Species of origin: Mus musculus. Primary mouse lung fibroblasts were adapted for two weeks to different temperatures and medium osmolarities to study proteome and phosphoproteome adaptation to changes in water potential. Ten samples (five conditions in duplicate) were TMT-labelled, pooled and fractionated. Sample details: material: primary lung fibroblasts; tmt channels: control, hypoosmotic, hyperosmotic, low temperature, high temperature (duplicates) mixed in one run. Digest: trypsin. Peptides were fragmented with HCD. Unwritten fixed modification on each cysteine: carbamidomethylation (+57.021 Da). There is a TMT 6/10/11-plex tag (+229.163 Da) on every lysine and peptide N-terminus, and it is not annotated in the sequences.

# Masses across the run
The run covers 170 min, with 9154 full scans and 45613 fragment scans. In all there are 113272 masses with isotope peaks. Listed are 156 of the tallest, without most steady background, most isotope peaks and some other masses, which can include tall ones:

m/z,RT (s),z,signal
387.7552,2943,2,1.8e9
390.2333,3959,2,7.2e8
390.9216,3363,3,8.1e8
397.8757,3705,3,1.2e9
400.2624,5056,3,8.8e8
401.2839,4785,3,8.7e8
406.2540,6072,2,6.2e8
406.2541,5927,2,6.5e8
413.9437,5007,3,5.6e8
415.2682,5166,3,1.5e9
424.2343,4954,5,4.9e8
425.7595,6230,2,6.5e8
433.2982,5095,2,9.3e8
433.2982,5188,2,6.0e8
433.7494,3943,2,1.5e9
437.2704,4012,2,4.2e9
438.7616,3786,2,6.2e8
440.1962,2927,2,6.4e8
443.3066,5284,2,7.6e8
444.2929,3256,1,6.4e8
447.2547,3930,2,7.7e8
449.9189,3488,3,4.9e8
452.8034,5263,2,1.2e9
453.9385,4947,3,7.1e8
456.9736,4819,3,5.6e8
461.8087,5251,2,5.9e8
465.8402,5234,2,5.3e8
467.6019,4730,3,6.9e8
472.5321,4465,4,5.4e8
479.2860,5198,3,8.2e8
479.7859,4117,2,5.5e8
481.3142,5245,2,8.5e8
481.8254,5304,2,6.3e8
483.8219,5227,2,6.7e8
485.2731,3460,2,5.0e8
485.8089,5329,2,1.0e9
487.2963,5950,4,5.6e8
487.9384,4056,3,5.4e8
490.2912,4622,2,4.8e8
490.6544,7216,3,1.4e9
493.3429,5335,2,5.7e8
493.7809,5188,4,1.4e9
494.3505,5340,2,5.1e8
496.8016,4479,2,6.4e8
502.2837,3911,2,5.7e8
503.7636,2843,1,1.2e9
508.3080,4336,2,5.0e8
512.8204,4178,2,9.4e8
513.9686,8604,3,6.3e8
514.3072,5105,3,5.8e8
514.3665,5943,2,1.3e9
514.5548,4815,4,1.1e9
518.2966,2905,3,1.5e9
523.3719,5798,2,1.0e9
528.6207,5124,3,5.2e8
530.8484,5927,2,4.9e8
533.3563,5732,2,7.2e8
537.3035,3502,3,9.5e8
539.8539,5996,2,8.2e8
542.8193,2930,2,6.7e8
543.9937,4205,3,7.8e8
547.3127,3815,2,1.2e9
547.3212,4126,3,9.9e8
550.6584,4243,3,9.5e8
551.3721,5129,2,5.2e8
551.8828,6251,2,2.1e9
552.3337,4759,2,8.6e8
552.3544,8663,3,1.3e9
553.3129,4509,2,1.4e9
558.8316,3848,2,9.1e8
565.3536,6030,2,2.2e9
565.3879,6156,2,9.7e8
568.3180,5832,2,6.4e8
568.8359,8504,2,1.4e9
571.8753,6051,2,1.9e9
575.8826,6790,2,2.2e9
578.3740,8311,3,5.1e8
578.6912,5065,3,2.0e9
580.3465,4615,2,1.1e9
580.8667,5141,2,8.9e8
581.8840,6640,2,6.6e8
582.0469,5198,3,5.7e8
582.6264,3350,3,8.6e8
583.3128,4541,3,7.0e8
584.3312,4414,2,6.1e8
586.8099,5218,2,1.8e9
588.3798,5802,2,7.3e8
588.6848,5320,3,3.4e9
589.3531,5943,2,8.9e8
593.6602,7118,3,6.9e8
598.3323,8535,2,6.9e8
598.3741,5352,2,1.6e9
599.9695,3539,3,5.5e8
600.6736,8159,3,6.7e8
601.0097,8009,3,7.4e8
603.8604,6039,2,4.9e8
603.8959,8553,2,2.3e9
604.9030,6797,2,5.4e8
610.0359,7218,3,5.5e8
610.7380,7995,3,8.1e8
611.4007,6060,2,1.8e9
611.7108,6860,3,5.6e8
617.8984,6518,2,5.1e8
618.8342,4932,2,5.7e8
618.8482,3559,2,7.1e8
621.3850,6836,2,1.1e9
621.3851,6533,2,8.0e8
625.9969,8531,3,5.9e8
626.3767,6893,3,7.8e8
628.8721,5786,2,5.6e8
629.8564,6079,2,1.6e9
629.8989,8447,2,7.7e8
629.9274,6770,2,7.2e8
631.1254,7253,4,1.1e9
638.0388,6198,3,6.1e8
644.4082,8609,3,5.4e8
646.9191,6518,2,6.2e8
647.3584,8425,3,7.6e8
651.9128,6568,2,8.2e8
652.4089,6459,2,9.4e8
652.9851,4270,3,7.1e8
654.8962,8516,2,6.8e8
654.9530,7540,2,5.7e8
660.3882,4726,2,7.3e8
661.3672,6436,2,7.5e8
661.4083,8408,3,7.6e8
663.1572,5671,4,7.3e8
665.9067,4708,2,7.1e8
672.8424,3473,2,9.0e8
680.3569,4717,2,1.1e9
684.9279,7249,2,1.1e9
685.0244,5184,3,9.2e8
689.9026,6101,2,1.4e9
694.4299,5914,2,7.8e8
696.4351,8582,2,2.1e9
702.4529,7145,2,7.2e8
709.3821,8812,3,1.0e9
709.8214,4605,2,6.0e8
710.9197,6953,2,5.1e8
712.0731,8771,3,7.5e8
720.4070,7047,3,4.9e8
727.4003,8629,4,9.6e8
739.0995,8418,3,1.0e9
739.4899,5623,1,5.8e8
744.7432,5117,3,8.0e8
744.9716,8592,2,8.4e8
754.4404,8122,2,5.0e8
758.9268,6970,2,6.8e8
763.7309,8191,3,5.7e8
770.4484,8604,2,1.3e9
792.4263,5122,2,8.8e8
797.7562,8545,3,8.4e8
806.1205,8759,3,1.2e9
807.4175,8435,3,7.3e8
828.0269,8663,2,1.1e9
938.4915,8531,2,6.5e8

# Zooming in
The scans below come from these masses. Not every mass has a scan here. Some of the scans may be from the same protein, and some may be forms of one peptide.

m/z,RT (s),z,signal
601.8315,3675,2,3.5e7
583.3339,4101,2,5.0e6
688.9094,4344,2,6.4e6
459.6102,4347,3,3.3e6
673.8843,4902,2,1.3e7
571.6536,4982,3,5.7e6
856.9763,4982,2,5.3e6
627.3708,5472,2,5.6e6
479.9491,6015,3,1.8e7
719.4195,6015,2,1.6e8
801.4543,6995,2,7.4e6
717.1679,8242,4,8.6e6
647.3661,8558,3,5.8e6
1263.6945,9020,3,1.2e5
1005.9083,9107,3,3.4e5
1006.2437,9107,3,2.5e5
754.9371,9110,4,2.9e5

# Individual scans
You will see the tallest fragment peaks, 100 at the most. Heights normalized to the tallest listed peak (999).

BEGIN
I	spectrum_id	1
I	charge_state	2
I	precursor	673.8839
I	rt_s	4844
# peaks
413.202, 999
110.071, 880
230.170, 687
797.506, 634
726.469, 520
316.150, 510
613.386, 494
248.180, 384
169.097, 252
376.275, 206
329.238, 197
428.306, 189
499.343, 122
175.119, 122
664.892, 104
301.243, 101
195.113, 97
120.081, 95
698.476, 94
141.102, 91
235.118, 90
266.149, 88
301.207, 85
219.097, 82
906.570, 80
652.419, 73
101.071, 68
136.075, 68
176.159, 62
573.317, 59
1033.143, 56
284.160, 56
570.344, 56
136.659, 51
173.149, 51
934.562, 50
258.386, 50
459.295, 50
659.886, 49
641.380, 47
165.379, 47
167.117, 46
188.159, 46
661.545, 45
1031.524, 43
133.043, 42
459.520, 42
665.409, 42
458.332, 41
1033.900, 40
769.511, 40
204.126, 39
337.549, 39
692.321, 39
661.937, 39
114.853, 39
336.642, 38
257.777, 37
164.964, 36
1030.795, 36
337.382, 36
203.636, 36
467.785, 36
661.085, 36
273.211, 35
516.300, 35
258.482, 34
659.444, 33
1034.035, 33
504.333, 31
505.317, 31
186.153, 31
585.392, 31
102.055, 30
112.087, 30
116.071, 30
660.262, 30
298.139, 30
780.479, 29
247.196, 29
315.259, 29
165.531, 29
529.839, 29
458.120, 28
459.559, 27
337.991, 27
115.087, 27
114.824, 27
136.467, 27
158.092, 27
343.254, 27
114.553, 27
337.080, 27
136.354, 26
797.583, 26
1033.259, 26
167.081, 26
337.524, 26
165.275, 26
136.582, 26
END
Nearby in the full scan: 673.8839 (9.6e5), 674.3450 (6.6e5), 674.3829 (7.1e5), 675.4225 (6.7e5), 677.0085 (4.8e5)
Peak assignments: y2 +AE = 219.097; y3 +P = 316.150; y4 +P = 413.202; b1 +V = 329.238; b2 +V = 428.306; b3 +A = 499.343; b4 +N = 613.386; b5 +L = 726.469; b6 +A = 797.506; b7 +H = 934.562; b7(2+) = 467.785; y3-18 = 298.139; b6-17 = 780.479; a1 = 301.243; a4 = 585.392; a5 = 698.476; a6 = 769.511; a7 = 906.570; PA-28 internal = 141.102; PP-28 internal = 167.117; PA internal = 169.097; PP internal = 195.113; HP internal = 235.118; PPA internal = 266.149; E immonium = 102.055; H immonium = 110.071; tag ion = 230.170
Top hit: VVANLAHPPAE (prob. 99%)

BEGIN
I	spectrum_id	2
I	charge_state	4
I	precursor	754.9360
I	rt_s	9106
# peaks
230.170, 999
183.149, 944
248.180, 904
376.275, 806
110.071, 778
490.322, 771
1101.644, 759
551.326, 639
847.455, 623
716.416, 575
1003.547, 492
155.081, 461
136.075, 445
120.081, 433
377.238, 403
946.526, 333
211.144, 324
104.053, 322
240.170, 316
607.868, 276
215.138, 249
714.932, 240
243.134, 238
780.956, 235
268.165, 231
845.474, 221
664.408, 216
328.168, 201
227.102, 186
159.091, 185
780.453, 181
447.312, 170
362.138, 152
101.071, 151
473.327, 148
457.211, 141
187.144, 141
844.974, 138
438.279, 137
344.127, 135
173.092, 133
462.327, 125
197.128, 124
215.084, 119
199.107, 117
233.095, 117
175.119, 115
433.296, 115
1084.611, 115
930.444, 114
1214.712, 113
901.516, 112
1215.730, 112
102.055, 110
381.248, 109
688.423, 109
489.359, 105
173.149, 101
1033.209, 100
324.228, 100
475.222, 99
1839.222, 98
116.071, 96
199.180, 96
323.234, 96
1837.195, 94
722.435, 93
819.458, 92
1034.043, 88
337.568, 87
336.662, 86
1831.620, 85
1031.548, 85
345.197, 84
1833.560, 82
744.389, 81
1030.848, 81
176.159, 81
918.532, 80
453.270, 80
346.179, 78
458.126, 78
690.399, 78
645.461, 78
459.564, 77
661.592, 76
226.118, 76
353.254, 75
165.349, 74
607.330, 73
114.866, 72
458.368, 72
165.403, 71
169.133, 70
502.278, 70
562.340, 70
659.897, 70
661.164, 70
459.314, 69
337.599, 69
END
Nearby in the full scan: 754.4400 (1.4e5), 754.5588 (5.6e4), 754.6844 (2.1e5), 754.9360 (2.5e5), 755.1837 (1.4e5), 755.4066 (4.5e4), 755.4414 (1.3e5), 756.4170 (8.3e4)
Peak assignments: y1 +K = 376.275; y3 +LR = 645.461; y3(2+) = 323.234; y5(2+) +TE = 438.279; y7 +PE = 1101.644; y7(2+) = 551.326; y8(2+) +I = 607.868; y9(2+) +L = 664.408; y10(2+) +T = 714.932; y11(2+) +M = 780.453; y12(2+) +E = 844.974; y13(2+) +L = 901.516; y16(3+) +GPI = 690.399; b1 +F = 377.238; b2 +I = 490.322; b4 +PE = 716.416; b5 +M = 847.455; b6 +V = 946.526; b7 +G = 1003.547; a2 = 462.327; a4 = 688.423; a5 = 819.458; a6 = 918.532; GPI internal = 268.165; PIL internal = 324.228; MTL-18 internal = 328.168; EMT-18 internal = 344.127; MTL internal = 346.179; EMT internal = 362.138; GPIL internal = 381.248; PILE internal = 453.270; PEMV internal = 457.211; LEMT internal = 475.222; E immonium = 102.055; M immonium = 104.053; F immonium = 120.081; tag ion = 230.170; y11(2+) M+1 = 780.956; y12(2+) M+1 = 845.474
Top hit: FIPEMVGPILEMTLIPETELRK at M+2 (prob. 99%)

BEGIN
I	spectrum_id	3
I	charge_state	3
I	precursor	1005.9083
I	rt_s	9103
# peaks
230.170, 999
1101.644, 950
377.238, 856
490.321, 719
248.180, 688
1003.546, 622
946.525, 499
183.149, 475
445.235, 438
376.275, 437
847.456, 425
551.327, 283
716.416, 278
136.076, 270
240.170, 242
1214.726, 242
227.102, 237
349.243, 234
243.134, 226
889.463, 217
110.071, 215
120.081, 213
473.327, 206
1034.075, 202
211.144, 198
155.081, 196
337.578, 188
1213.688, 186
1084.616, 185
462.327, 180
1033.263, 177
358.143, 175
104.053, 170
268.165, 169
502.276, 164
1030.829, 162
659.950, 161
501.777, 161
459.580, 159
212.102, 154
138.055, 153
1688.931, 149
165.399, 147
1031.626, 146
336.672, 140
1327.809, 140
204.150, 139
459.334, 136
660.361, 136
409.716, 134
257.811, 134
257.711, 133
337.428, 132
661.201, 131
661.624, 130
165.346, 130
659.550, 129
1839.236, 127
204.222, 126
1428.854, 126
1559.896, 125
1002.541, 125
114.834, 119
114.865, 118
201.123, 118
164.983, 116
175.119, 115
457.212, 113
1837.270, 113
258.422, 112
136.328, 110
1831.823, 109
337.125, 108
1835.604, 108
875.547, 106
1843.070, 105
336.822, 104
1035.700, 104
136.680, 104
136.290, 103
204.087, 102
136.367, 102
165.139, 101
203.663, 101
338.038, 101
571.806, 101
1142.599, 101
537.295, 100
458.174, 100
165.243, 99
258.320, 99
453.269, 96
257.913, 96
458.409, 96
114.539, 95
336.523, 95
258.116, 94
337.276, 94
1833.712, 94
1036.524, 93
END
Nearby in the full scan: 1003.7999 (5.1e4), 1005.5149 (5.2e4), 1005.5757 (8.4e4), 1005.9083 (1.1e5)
Peak assignments: y1 +K = 376.275; y5 = 875.547; y7 +PE = 1101.644; y7(2+) = 551.327; y8 +I = 1214.726; y9 +L = 1327.809; y10 +T = 1428.854; y11 +M = 1559.896; y12 +E = 1688.931; b1 +F = 377.238; b2 +I = 490.321; b4 +PE = 716.416; b5 +M = 847.456; b6 +V = 946.525; b7 +G = 1003.546; b9 +PI = 1213.688; a1 = 349.243; a2 = 462.327; GPI internal = 268.165; PEM internal = 358.143; PILE internal = 453.269; PEMV internal = 457.212; M immonium = 104.053; F immonium = 120.081; tag ion = 230.170
Top hit: FIPEMVGPILEMTLIPETELRK at M+1 (prob. 99%)

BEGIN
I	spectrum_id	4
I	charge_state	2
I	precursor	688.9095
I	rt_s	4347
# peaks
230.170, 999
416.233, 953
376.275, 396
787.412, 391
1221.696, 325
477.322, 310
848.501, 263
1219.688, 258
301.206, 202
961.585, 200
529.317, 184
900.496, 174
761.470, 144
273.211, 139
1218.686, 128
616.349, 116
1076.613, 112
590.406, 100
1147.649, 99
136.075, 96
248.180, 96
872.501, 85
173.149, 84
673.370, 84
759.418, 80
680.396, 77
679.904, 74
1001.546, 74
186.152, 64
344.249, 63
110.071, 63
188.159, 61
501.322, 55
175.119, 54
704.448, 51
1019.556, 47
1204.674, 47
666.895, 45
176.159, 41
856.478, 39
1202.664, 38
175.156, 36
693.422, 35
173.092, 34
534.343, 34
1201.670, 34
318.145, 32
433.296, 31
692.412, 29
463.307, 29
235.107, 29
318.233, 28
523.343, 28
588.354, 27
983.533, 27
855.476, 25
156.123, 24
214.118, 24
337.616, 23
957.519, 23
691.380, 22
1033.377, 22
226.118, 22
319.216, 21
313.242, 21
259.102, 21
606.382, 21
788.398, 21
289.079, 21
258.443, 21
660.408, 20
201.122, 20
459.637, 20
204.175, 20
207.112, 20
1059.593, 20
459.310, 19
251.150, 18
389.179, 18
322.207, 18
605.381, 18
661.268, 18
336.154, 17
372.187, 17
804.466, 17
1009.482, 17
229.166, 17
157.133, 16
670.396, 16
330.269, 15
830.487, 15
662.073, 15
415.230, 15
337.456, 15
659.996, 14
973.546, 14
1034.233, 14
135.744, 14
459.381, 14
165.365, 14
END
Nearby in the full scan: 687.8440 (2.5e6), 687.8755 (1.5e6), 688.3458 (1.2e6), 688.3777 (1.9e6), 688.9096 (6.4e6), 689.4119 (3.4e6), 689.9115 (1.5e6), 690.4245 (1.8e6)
Peak assignments: y1 +K = 376.275; y2 +T = 477.322; y3 +I = 590.406; y4 +N = 704.448; y5 +G = 761.470; y6 +S = 848.501; y7 +I = 961.585; y8 +D = 1076.613; b1 +A = 301.206; b2 +D = 416.233; b3 +I = 529.317; b4 +S = 616.349; b5 +G = 673.370; b6 +N = 787.412; b7 +I = 900.496; b8 +T = 1001.546; y2-18 = 459.310; y6-18 = 830.487; y8-17 = 1059.593; b8-18 = 983.533; a1 = 273.211; a3 = 501.322; a4 = 588.354; a6 = 759.418; a7 = 872.501; a8 = 973.546; prec-18(2+) = 679.904; prec-17(2+) = 680.396; IS internal = 201.122; SGN internal = 259.102; ISGN internal = 372.187; tag ion = 230.170
Top hit: ADISGNITK (prob. 99%)

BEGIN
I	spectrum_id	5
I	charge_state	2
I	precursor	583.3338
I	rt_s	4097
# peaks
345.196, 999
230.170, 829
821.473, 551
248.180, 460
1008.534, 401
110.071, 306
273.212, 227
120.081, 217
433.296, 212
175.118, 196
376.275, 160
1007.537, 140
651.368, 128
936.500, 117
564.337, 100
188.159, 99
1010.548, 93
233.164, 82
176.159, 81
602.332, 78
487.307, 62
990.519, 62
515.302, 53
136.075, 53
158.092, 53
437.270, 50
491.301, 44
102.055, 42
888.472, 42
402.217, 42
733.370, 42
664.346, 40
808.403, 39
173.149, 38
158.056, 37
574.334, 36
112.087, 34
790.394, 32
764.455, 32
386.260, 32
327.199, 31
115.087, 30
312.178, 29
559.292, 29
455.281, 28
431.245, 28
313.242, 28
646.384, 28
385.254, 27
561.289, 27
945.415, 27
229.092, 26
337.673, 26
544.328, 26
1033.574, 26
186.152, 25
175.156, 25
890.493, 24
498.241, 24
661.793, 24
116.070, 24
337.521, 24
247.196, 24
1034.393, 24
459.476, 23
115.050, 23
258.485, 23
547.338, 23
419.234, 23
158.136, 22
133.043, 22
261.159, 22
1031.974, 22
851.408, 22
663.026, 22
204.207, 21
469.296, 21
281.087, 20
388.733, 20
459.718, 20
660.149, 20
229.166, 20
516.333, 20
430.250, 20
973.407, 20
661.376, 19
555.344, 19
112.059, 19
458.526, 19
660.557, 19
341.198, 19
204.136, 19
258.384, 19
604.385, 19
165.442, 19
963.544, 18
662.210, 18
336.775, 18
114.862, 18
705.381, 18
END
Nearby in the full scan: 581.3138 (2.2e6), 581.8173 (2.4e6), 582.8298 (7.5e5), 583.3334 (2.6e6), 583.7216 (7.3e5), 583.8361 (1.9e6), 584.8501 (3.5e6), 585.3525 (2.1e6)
Peak assignments: y1 +K = 376.275; y2 +G = 433.296; y3 +M = 564.337; y4 +S = 651.368; y5 +L = 764.455; y6 +G = 821.473; b1 +D = 345.196; b2 +G = 402.217; b3 +L = 515.302; b4 +S = 602.332; b5 +M = 733.370; b6 +G = 790.394; a3 = 487.307; a5 = 705.381; prec-18(2+) = 574.334; tag ion = 230.170
Top hit: DGLSMGK (prob. 99%)

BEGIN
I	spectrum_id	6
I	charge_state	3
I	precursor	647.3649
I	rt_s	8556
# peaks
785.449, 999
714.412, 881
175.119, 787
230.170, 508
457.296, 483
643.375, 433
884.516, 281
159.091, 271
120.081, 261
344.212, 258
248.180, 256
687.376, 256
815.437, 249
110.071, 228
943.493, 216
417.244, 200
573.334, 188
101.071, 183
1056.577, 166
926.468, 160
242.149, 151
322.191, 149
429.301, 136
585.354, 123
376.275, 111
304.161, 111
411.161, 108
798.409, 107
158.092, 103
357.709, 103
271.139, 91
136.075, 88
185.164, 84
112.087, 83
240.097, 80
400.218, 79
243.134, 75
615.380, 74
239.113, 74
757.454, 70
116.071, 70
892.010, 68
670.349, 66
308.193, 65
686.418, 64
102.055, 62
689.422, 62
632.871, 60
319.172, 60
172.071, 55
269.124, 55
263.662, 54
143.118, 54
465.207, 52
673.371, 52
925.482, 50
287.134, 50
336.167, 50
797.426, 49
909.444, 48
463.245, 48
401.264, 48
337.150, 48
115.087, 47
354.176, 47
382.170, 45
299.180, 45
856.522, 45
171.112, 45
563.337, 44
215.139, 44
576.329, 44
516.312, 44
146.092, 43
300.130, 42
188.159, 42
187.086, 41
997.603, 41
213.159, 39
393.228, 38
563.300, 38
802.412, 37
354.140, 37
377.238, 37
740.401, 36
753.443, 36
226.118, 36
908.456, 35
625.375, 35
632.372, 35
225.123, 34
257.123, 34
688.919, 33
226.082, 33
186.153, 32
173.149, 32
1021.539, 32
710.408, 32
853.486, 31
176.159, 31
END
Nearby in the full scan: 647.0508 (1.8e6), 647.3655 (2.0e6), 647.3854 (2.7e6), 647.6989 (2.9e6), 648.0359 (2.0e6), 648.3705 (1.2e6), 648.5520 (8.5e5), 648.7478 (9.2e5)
Peak assignments: y1 +R = 175.119; y2 +E = 304.161; y3 +L = 417.244; y4 +V = 516.312; y5 +G = 573.334; y6 +N = 687.376; y7 +Q = 815.437; y8 +Q = 943.493; y9 +L = 1056.577; b1 +N = 344.212; b2 +L = 457.296; b3 +W = 643.375; b4 +A = 714.412; b5 +A = 785.449; b6 +V = 884.516; b7 +L = 997.603; y1-17 = 158.092; y2-17 = 287.134; y3-17 = 400.218; y6-17 = 670.349; y7-18 = 797.426; y7-17 = 798.409; y8-18 = 925.482; y8-17 = 926.468; y8-18(2+) = 463.245; a2 = 429.301; a3 = 615.380; a4 = 686.418; a5 = 757.454; a6 = 856.522; AV-28 internal = 143.118; AV internal = 171.112; NG internal = 172.071; VL-28 internal = 185.164; VL internal = 213.159; LE-28 internal = 215.139; LE-18 internal = 225.123; LQ internal = 242.149; LE internal = 243.134; QQ internal = 257.123; NGV internal = 271.139; QNG internal = 300.130; Q immonium = 101.071; E immonium = 102.055; R-17 immonium = 112.087; W immonium = 159.091; tag ion = 230.170
Top hit: NLWAAVLQQNGVLER (prob. 99%)

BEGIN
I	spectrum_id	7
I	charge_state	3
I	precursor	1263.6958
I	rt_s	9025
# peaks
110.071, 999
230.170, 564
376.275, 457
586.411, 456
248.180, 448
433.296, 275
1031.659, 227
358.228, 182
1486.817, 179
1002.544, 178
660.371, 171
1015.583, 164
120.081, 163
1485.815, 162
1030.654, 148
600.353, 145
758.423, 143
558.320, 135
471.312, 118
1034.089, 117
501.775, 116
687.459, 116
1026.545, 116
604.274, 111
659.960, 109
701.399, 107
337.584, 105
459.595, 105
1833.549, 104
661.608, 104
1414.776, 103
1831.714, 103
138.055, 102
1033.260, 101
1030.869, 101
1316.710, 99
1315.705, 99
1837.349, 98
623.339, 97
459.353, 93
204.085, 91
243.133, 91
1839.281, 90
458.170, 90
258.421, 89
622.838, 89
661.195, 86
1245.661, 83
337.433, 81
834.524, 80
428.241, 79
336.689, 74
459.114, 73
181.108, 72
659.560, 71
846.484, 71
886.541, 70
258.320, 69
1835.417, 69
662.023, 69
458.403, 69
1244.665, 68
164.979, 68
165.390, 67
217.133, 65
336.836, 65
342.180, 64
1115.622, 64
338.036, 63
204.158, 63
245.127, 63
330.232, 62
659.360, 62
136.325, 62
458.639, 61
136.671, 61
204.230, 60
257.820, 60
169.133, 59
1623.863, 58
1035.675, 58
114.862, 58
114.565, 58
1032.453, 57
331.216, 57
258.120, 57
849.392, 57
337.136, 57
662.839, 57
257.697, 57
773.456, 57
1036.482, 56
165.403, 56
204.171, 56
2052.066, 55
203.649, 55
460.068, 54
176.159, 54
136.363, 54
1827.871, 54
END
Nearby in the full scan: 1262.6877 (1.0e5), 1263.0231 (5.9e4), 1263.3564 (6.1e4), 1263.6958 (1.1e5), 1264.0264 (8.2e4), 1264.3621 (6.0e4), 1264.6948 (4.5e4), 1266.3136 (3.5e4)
Peak assignments: y1 +K = 376.275; y3 +PI = 586.411; y4 +T = 687.459; y5 +F = 834.524; y7 +PV = 1030.654; b1 +Q = 358.228; b2 +I = 471.312; b3 +E = 600.353; b4 +T = 701.399; b5 +G = 758.423; b7 +PF = 1002.544; b8 +L = 1115.622; b9 +E = 1244.665; b10 +A = 1315.705; b11 +V = 1414.776; b12 +A = 1485.815; a1 = 330.232; PPF internal = 342.180; PPFFD internal = 604.274; H immonium = 110.071; F immonium = 120.081; tag ion = 230.170; y7 M+1 = 1031.659; b9 M+1 = 1245.661; b10 M+1 = 1316.710; b12 M+1 = 1486.817
Top hit: QIETGPFLEAVAHLPPFFDCLGSPVFTPIK at M+3 (prob. 90%)

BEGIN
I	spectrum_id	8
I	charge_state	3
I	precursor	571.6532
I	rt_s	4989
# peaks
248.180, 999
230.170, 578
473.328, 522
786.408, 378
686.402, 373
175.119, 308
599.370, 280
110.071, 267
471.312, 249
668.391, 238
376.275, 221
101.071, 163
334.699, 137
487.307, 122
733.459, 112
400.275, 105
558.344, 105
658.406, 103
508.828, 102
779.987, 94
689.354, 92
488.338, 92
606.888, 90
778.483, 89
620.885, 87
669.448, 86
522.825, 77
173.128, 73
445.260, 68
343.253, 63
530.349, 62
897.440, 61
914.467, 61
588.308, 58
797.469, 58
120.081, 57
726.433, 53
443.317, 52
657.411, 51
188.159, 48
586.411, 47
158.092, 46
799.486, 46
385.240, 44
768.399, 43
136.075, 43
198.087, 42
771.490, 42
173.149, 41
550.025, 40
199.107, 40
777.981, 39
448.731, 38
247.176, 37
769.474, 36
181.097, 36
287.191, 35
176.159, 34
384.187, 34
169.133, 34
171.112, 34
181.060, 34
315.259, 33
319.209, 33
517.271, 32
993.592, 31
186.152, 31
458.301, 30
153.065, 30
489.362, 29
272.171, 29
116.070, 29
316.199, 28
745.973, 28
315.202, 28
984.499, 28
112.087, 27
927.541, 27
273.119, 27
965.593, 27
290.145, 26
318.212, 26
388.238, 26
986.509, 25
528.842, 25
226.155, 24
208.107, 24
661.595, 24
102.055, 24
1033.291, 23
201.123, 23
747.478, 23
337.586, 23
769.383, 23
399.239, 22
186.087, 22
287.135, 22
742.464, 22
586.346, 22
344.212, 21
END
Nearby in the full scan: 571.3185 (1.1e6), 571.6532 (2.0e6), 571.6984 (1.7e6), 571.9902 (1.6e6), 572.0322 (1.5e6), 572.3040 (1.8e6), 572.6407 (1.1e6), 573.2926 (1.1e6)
Peak assignments: y1 +R = 175.119; y2 +D = 290.145; y4 +NL = 517.271; y5 +A = 588.308; y6 +T = 689.354; y7 +P = 786.408; y8 +Q = 914.467; b1 +L = 343.253; b2 +G = 400.275; b3 +A = 471.312; b4 +Q = 599.370; b5 +S = 686.402; b6 +I = 799.486; b7 +Q = 927.541; y1-17 = 158.092; y2-17 = 273.119; y7-18 = 768.399; y7-17 = 769.383; y8-17 = 897.440; y8-18(2+) = 448.731; b5-18 = 668.391; a1 = 315.259; a3 = 443.317; a5 = 658.406; a6 = 771.490; AQS internal = 287.135; PTAN internal = 384.187; Q immonium = 101.071; R-17 immonium = 112.087; tag ion = 230.170
Top hit: LGAQSIQPTANLDR (prob. 99%)

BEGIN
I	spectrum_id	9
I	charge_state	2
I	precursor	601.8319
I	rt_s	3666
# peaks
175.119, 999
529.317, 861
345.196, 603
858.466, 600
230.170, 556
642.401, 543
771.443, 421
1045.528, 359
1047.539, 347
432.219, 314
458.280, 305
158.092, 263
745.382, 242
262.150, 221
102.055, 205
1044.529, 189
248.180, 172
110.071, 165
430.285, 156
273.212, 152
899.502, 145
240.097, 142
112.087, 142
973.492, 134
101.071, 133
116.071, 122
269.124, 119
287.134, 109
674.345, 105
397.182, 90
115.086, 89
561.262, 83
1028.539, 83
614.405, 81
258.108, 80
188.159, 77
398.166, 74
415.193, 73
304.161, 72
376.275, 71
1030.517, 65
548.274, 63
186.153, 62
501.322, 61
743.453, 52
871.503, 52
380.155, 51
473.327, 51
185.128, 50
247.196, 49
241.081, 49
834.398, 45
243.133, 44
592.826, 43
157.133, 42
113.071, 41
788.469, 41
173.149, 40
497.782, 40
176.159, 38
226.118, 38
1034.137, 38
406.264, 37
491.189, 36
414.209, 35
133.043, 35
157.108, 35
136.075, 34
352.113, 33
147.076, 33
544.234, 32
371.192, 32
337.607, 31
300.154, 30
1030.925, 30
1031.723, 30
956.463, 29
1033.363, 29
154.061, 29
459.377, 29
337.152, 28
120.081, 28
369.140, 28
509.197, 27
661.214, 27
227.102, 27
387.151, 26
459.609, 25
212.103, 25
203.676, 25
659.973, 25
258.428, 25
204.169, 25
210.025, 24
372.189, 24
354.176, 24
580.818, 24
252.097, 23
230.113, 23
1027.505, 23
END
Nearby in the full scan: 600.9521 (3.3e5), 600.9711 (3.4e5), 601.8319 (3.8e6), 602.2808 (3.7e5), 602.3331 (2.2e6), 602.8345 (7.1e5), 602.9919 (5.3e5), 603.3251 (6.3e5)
Peak assignments: y1 +R = 175.119; y2 +E = 304.161; y3 +Q = 432.219; y4 +E = 561.262; y5 +I = 674.345; y6 +A = 745.382; y7 +I = 858.466; b1 +D = 345.196; b2 +I = 458.280; b3 +A = 529.317; b4 +I = 642.401; b5 +E = 771.443; b6 +Q = 899.502; b7 +E = 1028.539; y1-18 = 157.108; y1-17 = 158.092; y2-17 = 287.134; y3-18 = 414.209; y3-17 = 415.193; y4-17 = 544.234; a2 = 430.285; a3 = 501.322; a4 = 614.405; a5 = 743.453; a6 = 871.503; prec-18(2+) = 592.826; IA-28 internal = 157.133; IA internal = 185.128; EQ-28 internal = 230.113; EQ-18 internal = 240.097; IE internal = 243.133; EQ internal = 258.108; EQE-18 internal = 369.140; IEQ internal = 371.192; EQE internal = 387.151; Q immonium = 101.071; E immonium = 102.055; R-17 immonium = 112.087; tag ion = 230.170
Top hit: DIAIEQER (prob. 99%)

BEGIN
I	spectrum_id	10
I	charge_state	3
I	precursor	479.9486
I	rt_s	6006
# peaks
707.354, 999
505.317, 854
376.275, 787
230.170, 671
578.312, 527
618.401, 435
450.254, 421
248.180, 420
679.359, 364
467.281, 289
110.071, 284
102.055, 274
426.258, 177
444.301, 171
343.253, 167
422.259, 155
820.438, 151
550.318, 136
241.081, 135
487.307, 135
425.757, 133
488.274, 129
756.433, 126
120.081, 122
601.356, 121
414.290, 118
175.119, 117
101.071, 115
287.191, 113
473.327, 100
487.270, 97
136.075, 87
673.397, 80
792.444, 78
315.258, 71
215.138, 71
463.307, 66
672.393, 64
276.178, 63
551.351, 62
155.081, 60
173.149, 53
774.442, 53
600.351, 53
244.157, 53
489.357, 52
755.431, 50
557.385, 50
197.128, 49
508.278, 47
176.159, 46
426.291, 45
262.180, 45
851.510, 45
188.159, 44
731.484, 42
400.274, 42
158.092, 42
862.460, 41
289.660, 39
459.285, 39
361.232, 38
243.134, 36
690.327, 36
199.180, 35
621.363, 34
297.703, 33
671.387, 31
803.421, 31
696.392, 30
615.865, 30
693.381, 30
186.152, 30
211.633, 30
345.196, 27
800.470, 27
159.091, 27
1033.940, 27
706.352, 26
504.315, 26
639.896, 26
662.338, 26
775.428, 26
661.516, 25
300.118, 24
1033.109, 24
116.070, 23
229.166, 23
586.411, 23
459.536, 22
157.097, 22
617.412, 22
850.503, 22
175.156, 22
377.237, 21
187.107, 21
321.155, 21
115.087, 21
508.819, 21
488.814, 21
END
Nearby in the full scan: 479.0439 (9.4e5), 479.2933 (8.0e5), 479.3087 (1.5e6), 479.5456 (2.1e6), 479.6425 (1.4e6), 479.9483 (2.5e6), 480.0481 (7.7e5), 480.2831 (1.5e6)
Peak assignments: y1 +K = 376.275; y2 +E = 505.317; y3 +L = 618.401; y4 +L = 731.484; b3 +SNF = 578.312; b4 +E = 707.354; b5 +L = 820.438; y2-18 = 487.307; y2-18(2+) = 244.157; b4-17 = 690.327; a3 = 550.318; a4 = 679.359; a5 = 792.444; E immonium = 102.055; F immonium = 120.081; tag ion = 230.170
Top hit: SNFELLEK (prob. 98%)

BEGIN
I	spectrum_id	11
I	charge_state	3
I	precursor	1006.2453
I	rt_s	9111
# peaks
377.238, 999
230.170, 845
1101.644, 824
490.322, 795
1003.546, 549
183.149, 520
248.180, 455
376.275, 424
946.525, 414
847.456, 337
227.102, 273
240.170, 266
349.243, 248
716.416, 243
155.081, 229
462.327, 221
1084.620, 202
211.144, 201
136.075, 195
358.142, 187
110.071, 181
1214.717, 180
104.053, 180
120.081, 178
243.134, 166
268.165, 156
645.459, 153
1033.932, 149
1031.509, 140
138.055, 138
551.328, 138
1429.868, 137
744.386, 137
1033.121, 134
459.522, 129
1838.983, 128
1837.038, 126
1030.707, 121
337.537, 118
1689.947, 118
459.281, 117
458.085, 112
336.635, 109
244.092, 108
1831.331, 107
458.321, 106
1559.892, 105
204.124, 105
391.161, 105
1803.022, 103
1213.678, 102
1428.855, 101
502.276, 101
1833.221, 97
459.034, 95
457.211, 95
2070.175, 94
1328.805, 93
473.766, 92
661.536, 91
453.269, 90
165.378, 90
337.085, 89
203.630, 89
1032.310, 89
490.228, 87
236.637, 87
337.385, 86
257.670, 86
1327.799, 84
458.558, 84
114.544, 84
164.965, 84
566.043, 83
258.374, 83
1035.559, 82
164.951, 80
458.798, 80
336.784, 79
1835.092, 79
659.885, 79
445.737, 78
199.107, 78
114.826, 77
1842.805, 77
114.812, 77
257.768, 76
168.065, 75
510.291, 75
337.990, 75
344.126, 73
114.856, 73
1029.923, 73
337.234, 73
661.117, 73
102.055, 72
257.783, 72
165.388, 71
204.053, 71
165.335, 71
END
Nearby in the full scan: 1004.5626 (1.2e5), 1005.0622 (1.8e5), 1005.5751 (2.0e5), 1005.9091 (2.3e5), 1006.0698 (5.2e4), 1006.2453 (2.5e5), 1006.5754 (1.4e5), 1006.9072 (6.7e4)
Peak assignments: y1 +K = 376.275; y3 +LR = 645.459; y7 = 1101.644; y7(2+) = 551.328; y8 +I = 1214.717; y9 +L = 1327.799; y10 +T = 1428.855; y11 +M = 1559.892; y17(2+) = 1084.620; b1 +F = 377.238; b2 +I = 490.322; b4 +PE = 716.416; b5 +M = 847.456; b6 +V = 946.525; b7 +G = 1003.546; b9 +PI = 1213.678; a1 = 349.243; a2 = 462.327; GPI internal = 268.165; PEM internal = 358.142; PILE internal = 453.269; PEMV internal = 457.211; E immonium = 102.055; M immonium = 104.053; F immonium = 120.081; tag ion = 230.170; y9 M+1 = 1328.805; y10 M+1 = 1429.868
Top hit: FIPEMVGPILEMTLIPETELRK at M+2 (prob. 99%)

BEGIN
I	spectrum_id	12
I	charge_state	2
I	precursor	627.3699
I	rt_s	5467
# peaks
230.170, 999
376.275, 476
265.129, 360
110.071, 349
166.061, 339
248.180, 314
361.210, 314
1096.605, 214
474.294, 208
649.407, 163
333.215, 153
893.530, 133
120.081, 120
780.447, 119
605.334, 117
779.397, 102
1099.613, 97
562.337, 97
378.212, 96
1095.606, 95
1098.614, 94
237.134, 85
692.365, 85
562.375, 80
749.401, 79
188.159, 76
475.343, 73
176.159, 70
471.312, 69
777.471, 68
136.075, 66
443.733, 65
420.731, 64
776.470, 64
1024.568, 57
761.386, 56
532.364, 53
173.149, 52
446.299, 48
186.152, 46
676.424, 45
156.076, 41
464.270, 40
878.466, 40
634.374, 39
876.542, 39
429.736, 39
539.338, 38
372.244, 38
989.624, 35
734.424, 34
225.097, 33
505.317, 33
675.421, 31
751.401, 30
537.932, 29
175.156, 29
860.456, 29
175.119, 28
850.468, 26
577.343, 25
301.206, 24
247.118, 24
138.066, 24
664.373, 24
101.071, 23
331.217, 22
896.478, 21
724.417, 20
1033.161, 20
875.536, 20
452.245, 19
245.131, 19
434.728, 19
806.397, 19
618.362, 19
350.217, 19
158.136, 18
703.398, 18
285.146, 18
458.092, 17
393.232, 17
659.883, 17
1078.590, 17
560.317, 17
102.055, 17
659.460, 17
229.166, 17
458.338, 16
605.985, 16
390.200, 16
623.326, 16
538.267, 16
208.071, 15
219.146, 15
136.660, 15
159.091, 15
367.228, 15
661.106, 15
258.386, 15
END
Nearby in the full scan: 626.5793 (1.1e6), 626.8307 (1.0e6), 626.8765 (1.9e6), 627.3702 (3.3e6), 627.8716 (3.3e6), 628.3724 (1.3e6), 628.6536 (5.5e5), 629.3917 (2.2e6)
Peak assignments: y1 +K = 376.275; y2 +V = 475.343; y3 +S = 562.375; y4 +S = 649.407; y5 +M = 780.447; y6 +L = 893.530; b1 +M = 361.210; b2 +L = 474.294; b3 +M = 605.334; b4 +S = 692.365; b5 +S = 779.397; b6 +V = 878.466; b5-18 = 761.386; b6-18 = 860.456; a1 = 333.215; a2 = 446.299; a3 = 577.343; a4 = 664.373; a5 = 751.401; a6 = 850.468; prec-18(2+) = 618.362; tag ion = 230.170
Top hit: MLMSSVK (prob. 99%)

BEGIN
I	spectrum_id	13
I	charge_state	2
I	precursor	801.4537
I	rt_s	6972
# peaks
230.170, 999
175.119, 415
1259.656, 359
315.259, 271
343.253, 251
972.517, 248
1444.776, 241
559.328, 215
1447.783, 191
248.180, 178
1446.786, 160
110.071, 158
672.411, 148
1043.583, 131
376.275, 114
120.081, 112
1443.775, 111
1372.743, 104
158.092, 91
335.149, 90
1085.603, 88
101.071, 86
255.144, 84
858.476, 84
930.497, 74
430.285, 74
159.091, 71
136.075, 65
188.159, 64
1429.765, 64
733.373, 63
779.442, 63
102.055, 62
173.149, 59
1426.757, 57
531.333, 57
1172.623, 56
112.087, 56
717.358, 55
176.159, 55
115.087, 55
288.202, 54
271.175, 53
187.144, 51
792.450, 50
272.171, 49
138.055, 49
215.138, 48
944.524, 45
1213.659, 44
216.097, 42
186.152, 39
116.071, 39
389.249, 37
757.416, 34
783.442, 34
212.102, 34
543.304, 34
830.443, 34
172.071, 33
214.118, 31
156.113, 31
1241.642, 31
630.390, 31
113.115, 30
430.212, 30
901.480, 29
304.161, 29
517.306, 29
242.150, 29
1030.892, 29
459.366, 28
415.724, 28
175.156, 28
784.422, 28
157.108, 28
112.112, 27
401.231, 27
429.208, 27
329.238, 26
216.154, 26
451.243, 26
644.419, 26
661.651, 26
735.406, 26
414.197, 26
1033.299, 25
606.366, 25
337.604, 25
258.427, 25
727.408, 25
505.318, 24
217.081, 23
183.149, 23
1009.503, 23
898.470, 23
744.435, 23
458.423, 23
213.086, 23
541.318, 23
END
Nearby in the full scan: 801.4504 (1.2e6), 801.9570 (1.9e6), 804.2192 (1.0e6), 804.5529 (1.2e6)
Peak assignments: y1 +R = 175.119; y2 +L = 288.202; y3 +T = 389.249; y4 +Q = 517.306; y5 +L = 630.390; y6 +N = 744.435; y7(2+) +G = 401.231; y8 +E = 930.497; y9 +L = 1043.583; y10 +E = 1172.623; y11 +S = 1259.656; b1 +I = 343.253; b2 +S = 430.285; b3 +E = 559.328; b4 +L = 672.411; b6 +EG = 858.476; b7 +N = 972.517; b8 +L = 1085.603; b9 +Q = 1213.659; y1-18 = 157.108; y1-17 = 158.092; y2-17 = 271.175; y6-17 = 727.408; y7-17 = 784.422; y11-18 = 1241.642; b3-18 = 541.318; b5-18 = 783.442; a1 = 315.259; a3 = 531.333; a4 = 644.419; a7 = 944.524; prec-18(2+) = 792.450; LEGN internal = 414.197; Q immonium = 101.071; E immonium = 102.055; R-17 immonium = 112.087; tag ion = 230.170
Top hit: ISELEGNLQTLR (prob. 99%)

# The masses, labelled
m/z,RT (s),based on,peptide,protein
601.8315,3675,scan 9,DIAIEQER,Ptk2b
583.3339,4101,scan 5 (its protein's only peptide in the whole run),DGLSMGK,Col8a1 (rests on one peptide)
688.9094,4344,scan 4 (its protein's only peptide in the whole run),ADISGNITK,Gltp (rests on one peptide)
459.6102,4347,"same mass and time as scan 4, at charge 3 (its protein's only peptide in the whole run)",ADISGNITK,Gltp (rests on one peptide)
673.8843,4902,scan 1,VVANLAHPPAE,Ptk2b
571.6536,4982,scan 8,LGAQSIQPTANLDR,Ptk2b
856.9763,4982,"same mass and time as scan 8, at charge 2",LGAQSIQPTANLDR,Ptk2b
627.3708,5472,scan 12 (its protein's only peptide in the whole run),MLMSSVK,Fam3a (rests on one peptide)
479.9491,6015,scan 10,SNFELLEK,Ptk2b
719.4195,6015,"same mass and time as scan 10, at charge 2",SNFELLEK,Ptk2b
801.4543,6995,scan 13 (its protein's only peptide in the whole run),ISELEGNLQTLR,Ppp1r9b (rests on one peptide)
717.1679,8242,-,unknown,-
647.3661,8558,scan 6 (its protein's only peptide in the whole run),NLWAAVLQQNGVLER,Acox3 (rests on one peptide)
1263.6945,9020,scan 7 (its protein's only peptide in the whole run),QIETGPFLEAVAHLPPFFDCLGSPVFTPIK at M+3,Gltp (rests on one peptide)
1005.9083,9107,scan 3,FIPEMVGPILEMTLIPETELRK at M+1,Dock1
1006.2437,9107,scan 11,FIPEMVGPILEMTLIPETELRK at M+2,Dock1
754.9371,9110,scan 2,FIPEMVGPILEMTLIPETELRK at M+2,Dock1

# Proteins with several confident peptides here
- Scans 1, 8, 9 and 10: 4 peptides of Protein-tyrosine kinase 2-beta (Ptk2b, Q9QVP9). These scans cover residues 199-206, 688-695, 862-875 and 999-1009 of its 1009 residues.
- Scans 4 and 7: 2 peptides of Glycolipid transfer protein (Gltp, Q9JL62). These scans cover residues 17-55 of its 209 residues.